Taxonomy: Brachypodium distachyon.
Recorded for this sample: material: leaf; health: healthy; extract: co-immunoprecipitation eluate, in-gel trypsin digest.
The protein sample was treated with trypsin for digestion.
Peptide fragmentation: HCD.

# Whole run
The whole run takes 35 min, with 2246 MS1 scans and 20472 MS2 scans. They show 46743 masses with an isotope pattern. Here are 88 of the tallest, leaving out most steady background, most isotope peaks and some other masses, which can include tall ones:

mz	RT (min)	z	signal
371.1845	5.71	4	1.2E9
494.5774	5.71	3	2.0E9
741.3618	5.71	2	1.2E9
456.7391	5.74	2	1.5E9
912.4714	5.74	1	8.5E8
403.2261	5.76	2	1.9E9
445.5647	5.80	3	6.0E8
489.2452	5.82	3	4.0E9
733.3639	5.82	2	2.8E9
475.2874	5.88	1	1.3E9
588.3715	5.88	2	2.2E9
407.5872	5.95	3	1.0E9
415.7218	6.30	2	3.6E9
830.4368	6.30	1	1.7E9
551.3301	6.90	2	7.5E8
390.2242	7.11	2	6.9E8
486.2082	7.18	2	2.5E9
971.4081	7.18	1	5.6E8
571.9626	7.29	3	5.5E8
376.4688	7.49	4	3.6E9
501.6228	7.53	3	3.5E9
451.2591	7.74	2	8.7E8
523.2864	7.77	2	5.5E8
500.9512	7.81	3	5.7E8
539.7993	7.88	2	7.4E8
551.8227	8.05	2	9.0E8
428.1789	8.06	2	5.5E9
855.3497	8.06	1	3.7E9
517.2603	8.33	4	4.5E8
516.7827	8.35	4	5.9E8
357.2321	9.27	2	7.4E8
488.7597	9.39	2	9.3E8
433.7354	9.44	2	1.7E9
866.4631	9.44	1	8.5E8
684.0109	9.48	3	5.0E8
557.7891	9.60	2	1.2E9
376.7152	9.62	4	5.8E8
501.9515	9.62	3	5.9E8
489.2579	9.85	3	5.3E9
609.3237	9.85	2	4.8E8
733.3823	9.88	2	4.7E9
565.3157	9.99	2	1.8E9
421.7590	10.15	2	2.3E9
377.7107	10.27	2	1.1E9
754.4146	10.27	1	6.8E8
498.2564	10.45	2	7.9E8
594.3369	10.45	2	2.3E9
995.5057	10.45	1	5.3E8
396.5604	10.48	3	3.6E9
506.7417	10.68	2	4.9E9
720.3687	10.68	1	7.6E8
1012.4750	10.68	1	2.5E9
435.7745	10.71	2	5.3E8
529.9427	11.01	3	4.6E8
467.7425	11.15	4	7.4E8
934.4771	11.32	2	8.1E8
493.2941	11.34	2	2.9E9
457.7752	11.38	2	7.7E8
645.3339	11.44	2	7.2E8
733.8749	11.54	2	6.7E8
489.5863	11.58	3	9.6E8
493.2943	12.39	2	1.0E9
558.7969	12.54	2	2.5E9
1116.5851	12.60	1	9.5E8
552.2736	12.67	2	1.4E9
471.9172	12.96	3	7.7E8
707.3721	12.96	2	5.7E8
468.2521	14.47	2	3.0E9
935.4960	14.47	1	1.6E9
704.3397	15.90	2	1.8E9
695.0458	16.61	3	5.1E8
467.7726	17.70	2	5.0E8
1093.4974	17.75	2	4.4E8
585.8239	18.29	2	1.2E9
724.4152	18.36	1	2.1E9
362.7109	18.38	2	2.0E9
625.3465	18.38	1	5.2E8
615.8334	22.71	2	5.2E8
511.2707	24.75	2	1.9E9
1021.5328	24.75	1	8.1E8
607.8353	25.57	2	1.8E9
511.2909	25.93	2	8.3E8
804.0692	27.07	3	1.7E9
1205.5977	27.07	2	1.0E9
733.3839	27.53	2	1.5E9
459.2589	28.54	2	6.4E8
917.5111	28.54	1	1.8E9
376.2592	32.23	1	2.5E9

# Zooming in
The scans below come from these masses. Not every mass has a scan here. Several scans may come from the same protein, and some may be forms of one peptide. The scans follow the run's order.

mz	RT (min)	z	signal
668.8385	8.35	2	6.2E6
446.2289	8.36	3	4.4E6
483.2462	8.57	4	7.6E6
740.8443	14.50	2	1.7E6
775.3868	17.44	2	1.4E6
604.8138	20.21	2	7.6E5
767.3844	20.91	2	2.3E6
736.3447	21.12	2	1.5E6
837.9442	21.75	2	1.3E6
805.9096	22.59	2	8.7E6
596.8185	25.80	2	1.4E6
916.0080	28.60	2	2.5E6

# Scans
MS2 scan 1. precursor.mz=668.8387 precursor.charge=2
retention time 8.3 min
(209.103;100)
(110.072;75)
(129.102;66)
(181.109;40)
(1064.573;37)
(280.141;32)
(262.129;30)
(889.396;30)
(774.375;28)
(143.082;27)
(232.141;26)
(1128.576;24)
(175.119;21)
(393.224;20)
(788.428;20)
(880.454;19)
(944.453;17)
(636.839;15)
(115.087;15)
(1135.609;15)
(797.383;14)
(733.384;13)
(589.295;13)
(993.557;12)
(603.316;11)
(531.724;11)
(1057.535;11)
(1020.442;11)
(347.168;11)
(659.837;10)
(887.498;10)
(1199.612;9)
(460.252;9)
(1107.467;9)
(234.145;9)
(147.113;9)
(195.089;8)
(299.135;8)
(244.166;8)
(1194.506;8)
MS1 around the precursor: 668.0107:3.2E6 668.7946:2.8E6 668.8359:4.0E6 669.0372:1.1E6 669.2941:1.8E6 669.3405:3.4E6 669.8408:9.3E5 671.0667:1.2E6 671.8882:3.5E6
Best match: HAALFTSTVM(ox)SR (prob. 99%)
Protein: Thiamine thiazole synthase, chloroplastic (LOC100841709, I1GTU4)
Marked peaks:
* 110.072 = imm H
* 175.119 = y1
* 181.109 = a2
* 209.103 = b2
* 262.129 = b3-H2O
* 280.141 = b3
* 393.224 = b4
* 636.839 = precursor-CH4SO++
* 659.837 = precursor-H2O++
* 733.384 = y7-CH4SO
* 797.383 = y7
* 880.454 = y8-CH4SO
* 944.453 = y8
* 1057.535 = y9
* 1064.573 = y10-CH4SO
* 1128.576 = y10
* 1135.609 = y11-CH4SO
* 1199.612 = y11
Likely also present: AASSMDGQELDGR, charge 2, m/z 668.79; its peaks: b2 143.082, y2 232.141, y3 347.168, y4 460.252, y5 589.295, y7 774.375, y8 889.396, y9 1020.442, y11 1194.506

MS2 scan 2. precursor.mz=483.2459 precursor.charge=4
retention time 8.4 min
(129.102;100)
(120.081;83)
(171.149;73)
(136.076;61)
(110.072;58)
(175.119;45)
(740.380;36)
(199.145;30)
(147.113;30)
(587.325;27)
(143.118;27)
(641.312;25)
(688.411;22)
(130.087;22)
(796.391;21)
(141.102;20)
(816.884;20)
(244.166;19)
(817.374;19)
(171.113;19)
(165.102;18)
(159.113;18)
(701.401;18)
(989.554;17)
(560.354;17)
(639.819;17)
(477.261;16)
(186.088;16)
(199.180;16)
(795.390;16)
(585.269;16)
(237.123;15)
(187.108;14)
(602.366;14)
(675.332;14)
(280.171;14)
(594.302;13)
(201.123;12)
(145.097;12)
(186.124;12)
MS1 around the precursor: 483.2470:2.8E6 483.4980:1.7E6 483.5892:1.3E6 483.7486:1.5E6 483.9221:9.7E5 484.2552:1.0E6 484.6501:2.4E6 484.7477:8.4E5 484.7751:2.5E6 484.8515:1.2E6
Best match: VVVSSC(cam)GHDGPFGATGVKR (prob. 90%)
Protein: Thiamine thiazole synthase, chloroplastic (LOC100841709, I1GTU4)
Marked peaks:
* 110.072 = imm H
* 120.081 = imm F
* 171.149 = a2
* 175.119 = y1
* 199.145 = b2
* 560.354 = y5
* 688.411 = y7
* 816.884 = y16++
* 989.554 = y10

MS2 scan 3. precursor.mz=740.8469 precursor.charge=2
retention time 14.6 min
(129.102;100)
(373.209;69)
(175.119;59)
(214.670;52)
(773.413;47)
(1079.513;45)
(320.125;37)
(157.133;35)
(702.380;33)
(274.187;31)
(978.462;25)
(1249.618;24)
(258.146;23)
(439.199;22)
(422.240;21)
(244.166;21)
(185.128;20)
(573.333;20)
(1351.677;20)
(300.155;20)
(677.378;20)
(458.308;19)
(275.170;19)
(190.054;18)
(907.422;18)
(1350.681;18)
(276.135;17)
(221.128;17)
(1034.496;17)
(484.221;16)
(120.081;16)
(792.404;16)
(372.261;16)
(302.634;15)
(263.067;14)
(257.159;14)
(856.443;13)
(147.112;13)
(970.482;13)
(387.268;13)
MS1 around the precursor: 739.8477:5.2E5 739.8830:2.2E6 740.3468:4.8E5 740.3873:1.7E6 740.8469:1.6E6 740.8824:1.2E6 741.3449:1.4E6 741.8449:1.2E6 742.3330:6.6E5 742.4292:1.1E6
Best match: ALDM(ox)NM(ox)AEDAIVR (prob. 99%)
Protein: Thiamine thiazole synthase, chloroplastic (LOC100841709, I1GTU4)
Marked peaks:
* 157.133 = a2
* 175.119 = y1
* 185.128 = b2
* 257.159 = y2-NH3
* 274.187 = y2
* 300.155 = b3
* 387.268 = y3
* 458.308 = y4
* 573.333 = y5
* 702.380 = y6
* 773.413 = y7
* 1034.496 = y9

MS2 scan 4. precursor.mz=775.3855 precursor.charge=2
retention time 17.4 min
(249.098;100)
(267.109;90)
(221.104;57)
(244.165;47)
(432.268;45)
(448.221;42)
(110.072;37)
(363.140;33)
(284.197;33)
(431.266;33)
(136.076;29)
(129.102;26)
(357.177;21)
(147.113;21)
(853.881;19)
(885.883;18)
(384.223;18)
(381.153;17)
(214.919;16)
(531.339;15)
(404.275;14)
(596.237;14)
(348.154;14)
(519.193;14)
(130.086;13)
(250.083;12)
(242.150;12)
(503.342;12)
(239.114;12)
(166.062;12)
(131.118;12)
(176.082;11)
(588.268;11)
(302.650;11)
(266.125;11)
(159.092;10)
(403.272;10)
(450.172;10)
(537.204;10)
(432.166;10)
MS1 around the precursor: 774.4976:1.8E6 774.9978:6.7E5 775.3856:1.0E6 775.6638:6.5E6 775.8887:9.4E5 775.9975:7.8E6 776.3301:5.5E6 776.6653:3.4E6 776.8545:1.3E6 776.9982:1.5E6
Best match: LQDIGM(ox)IDTVPGM(ox)K (prob. 90%)
Protein: Thiamine thiazole synthase, chloroplastic (LOC100841709, I1GTU4)
Marked peaks:
* 129.102 = y1-H2O
* 130.086 = y1-NH3
* 147.113 = y1
* 242.150 = b2
* 357.177 = b3
* 384.223 = y4-CH4SO
* 448.221 = y4

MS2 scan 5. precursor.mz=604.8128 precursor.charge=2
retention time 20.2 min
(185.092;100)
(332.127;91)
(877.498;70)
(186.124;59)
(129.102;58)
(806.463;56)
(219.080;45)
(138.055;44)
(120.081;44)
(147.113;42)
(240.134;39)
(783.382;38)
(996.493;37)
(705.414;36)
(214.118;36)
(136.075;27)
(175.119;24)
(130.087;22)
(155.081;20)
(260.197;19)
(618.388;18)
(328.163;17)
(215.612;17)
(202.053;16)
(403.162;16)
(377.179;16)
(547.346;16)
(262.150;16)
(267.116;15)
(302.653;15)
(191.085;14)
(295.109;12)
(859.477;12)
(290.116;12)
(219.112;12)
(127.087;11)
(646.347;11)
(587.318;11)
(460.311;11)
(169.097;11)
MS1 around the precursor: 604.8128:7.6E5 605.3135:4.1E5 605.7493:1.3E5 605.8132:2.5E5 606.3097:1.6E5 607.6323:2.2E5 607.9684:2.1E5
Best match: (ac)-AAM(ox)ATSASSLLK (prob. 99%)
Protein: Thiamine thiazole synthase, chloroplastic (LOC100841709, I1GTU4)
Marked peaks:
* 129.102 = y1-H2O
* 130.087 = y1-NH3
* 147.113 = y1
* 185.092 = b2
* 191.085 = internal AM(ox)-CO
* 219.080 = internal AM(ox)
* 260.197 = y2
* 290.116 = internal AM(ox)A
* 332.127 = b3
* 403.162 = b4
* 460.311 = y4
* 547.346 = y5
* 618.388 = y6
* 705.414 = y7
* 806.463 = y8
* 877.498 = y9

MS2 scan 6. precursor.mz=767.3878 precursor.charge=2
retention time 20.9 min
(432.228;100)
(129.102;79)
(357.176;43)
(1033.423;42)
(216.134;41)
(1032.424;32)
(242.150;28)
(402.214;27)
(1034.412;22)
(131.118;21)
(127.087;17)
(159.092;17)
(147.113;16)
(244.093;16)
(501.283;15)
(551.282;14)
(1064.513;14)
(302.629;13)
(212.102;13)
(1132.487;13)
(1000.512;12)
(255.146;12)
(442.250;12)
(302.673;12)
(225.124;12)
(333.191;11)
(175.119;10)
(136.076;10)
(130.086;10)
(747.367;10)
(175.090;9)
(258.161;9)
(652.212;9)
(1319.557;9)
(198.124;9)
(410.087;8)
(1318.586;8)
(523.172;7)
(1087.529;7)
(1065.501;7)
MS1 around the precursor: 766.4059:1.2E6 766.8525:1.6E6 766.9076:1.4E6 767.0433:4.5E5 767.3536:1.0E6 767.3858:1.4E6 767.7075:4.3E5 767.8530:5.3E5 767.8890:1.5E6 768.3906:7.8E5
Relative to scan 4, the neutral mass is about 16.00 Da lighter. Recurring here: that scan's b2, b3 and y1. Shifted by that mass: scan 4's y4 to 432.228.
Best match: LQDIGM(ox)IDTVPGMK (prob. 90%)
Protein: Thiamine thiazole synthase, chloroplastic (LOC100841709, I1GTU4)
Marked peaks:
* 129.102 = y1-H2O
* 130.086 = y1-NH3
* 147.113 = y1
* 225.124 = b2-NH3
* 242.150 = b2
* 357.176 = b3
* 432.228 = y4
* 747.367 = y7
* 1000.512 = y10-CH4SO
* 1064.513 = y10

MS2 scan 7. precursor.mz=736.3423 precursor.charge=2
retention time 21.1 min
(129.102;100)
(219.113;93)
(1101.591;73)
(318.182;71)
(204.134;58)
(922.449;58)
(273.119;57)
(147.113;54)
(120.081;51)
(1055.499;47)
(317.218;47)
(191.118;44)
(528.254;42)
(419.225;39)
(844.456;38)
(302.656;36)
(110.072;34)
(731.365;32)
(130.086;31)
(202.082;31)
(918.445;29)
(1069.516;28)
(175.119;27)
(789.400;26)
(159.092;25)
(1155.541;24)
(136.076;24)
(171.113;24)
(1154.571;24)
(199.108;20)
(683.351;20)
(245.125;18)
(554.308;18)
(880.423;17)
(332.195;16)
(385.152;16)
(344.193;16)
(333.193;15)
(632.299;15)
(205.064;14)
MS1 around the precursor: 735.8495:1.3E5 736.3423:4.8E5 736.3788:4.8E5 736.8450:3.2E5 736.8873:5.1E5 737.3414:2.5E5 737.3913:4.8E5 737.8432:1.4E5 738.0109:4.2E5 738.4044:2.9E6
Best match: M(ox)GPTFGAMMISGQK (prob. 90%)
Protein: Thiamine thiazole synthase, chloroplastic (LOC100841709, I1GTU4)
Marked peaks:
* 120.081 = imm F
* 129.102 = y1-H2O
* 130.086 = y1-NH3
* 147.113 = y1
* 205.064 = b2
* 273.119 = internal SGQ
* 332.195 = y3
* 385.152 = b4-H2O
* 419.225 = y4
* 922.449 = y9
* 1069.516 = y10
Likely also present: AFVVHELEDDLGK, charge 2, m/z 736.38; its peaks: y2 204.134, b2 219.113, y3 317.218, b3 318.182, b5 554.308, b6 683.351, y7 789.400, y8 918.445, y9 1055.499, y10 1154.571

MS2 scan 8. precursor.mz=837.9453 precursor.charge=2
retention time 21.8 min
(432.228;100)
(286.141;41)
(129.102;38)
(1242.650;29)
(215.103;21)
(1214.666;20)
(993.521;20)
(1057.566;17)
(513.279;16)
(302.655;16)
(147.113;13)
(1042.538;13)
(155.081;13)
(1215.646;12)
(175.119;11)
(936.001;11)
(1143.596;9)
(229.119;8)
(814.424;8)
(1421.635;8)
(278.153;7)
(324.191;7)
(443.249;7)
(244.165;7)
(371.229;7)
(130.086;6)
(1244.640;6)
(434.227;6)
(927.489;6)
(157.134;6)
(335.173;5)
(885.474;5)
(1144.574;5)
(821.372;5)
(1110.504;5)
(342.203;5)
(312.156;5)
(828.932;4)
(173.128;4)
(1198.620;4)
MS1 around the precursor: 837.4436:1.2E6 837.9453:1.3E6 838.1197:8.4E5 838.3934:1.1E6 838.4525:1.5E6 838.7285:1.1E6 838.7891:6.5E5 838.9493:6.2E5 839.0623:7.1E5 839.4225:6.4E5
Best match: RLQDIGMIDTVPGMK as its M+1 isotope (prob. 99%)
Protein: Thiamine thiazole synthase, chloroplastic (LOC100841709, I1GTU4)
Marked peaks:
* 129.102 = y1-H2O
* 130.086 = y1-NH3
* 147.113 = y1
* 155.081 = internal PG
* 229.119 = internal DI
* 278.153 = y2
* 286.141 = internal DIG
* 335.173 = y3
* 432.228 = y4
* 513.279 = b4
* 814.424 = b7
* 828.932 = precursor-NH3++
* 1042.538 = b9
* 1143.596 = b10
* 1144.574 = y11-NH3
* 1242.650 = b11

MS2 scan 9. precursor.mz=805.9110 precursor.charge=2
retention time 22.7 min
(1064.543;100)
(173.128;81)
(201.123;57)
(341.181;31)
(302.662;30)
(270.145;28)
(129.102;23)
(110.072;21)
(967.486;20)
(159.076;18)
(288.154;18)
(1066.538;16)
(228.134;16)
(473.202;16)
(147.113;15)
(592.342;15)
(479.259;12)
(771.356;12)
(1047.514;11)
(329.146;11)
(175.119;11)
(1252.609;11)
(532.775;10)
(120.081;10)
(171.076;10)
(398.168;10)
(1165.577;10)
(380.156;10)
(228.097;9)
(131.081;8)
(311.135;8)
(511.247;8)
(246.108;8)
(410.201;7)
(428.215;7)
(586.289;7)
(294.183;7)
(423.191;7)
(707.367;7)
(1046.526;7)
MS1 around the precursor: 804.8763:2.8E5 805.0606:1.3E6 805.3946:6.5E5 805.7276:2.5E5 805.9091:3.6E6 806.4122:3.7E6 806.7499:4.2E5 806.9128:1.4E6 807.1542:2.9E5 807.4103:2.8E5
Best match: SISASTPPYDLNAFK (prob. 99%)
Protein: Thiamine thiazole synthase, chloroplastic (LOC100841709, I1GTU4)
Marked peaks:
* 120.081 = imm F
* 129.102 = y1-H2O
* 131.081 = internal SA-CO
* 147.113 = y1
* 159.076 = internal SA
* 173.128 = a2
* 201.123 = b2
* 228.097 = internal SAS-H2O
* 228.134 = internal LN
* 246.108 = internal SAS
* 270.145 = b3-H2O
* 288.154 = b3
* 294.183 = y2
* 341.181 = b4-H2O
* 428.215 = b5-H2O
* 473.202 = internal PPYD
* 479.259 = y4
* 532.775 = y9++
* 586.289 = internal PPYDL
* 592.342 = y5
* 707.367 = y6
* 967.486 = y8
* 1046.526 = y9-H2O
* 1047.514 = y9-NH3
* 1064.543 = y9
* 1165.577 = y10
* 1252.609 = y11

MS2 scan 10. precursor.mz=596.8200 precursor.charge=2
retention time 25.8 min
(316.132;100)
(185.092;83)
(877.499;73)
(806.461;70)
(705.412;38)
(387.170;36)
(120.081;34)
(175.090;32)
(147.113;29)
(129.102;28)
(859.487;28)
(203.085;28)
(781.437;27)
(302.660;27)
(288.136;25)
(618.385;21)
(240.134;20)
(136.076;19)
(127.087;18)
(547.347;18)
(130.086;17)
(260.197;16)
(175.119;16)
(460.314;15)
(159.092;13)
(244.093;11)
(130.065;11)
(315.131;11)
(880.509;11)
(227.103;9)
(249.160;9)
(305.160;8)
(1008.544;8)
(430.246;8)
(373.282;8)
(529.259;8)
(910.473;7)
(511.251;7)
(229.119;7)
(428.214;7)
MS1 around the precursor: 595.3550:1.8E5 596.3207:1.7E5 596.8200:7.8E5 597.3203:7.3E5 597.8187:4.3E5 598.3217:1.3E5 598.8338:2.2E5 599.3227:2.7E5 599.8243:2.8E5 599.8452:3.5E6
Against scan 5, the neutral mass is about 15.99 Da lighter. Shared peaks include that scan's y1, y2, y4, y5, y6, y7, y8 and y9. Shifted by that mass: scan 5's b3 to 316.132, b4 to 387.170.
Best match: (ac)-AAMATSASSLLK (prob. 99%)
Protein: Thiamine thiazole synthase, chloroplastic (LOC100841709, I1GTU4)
Marked peaks:
* 129.102 = y1-H2O
* 130.086 = y1-NH3
* 147.113 = y1
* 175.090 = internal AM-CO
* 185.092 = b2
* 203.085 = internal AM
* 260.197 = y2
* 288.136 = a3
* 316.132 = b3
* 373.282 = y3
* 387.170 = b4
* 430.246 = y9-H2O++
* 460.314 = y4
* 547.347 = y5
* 618.385 = y6
* 705.412 = y7
* 806.461 = y8
* 859.487 = y9-H2O
* 877.499 = y9
* 1008.544 = y10
Likely also present: GADAVFAFQLR, charge 2, m/z 597.82; its peaks: y1 175.119, b3 244.093, b4 315.131, y6 781.437, y7 880.509

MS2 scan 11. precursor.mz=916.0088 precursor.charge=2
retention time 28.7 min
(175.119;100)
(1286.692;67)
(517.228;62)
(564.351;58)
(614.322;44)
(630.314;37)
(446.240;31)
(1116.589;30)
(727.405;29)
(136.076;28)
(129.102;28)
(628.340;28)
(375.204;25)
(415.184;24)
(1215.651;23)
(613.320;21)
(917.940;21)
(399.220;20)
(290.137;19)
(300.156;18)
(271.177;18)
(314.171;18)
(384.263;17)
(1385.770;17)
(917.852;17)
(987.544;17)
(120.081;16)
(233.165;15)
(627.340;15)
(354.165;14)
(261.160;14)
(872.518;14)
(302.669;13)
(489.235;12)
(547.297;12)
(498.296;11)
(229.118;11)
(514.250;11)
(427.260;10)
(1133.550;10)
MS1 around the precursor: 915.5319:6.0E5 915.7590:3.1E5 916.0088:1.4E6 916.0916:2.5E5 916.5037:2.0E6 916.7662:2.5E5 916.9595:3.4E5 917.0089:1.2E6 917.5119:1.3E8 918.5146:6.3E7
Best match: LFNAVAVEDLIVKEDR (prob. 99%)
Protein: Thiamine thiazole synthase, chloroplastic (LOC100841709, I1GTU4)
Marked peaks:
* 120.081 = imm F
* 175.119 = y1
* 233.165 = a2
* 261.160 = b2
* 300.156 = internal AVE
* 375.204 = b3
* 415.184 = internal AVED
* 446.240 = b4
* 628.340 = y5-H2O
* 872.518 = y7
* 987.544 = y8
* 1116.589 = y9
* 1215.651 = y10
* 1286.692 = y11
* 1385.770 = y12

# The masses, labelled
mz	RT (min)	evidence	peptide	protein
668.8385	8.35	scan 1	HAALFTSTVM(ox)SR	Thiamine thiazole synthase, chloroplastic (I1GTU4)
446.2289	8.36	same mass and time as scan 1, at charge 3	HAALFTSTVM(ox)SR	Thiamine thiazole synthase, chloroplastic (I1GTU4)
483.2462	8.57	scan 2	VVVSSC(cam)GHDGPFGATGVKR	Thiamine thiazole synthase, chloroplastic (I1GTU4)
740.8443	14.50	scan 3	ALDM(ox)NM(ox)AEDAIVR	Thiamine thiazole synthase, chloroplastic (I1GTU4)
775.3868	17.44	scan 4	LQDIGM(ox)IDTVPGM(ox)K	Thiamine thiazole synthase, chloroplastic (I1GTU4)
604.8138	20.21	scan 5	(ac)-AAM(ox)ATSASSLLK	Thiamine thiazole synthase, chloroplastic (I1GTU4)
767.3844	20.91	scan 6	LQDIGM(ox)IDTVPGMK	Thiamine thiazole synthase, chloroplastic (I1GTU4)
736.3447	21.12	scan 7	M(ox)GPTFGAMMISGQK	Thiamine thiazole synthase, chloroplastic (I1GTU4)
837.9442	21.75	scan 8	RLQDIGMIDTVPGMK as its M+1 isotope	Thiamine thiazole synthase, chloroplastic (I1GTU4)
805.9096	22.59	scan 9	SISASTPPYDLNAFK	Thiamine thiazole synthase, chloroplastic (I1GTU4)
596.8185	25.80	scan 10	(ac)-AAMATSASSLLK	Thiamine thiazole synthase, chloroplastic (I1GTU4)
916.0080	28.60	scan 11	LFNAVAVEDLIVKEDR	Thiamine thiazole synthase, chloroplastic (I1GTU4)

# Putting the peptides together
- Scans 1, 2, 3, 4, 5, 6, 7, 8, 9, 10 and 11: 9 peptides of Thiamine thiazole synthase, chloroplastic (LOC100841709, I1GTU4). These scans cover residues 2-13, 43-57, 161-172, 181-196, 226-271 and 296-309 of its 352 residues.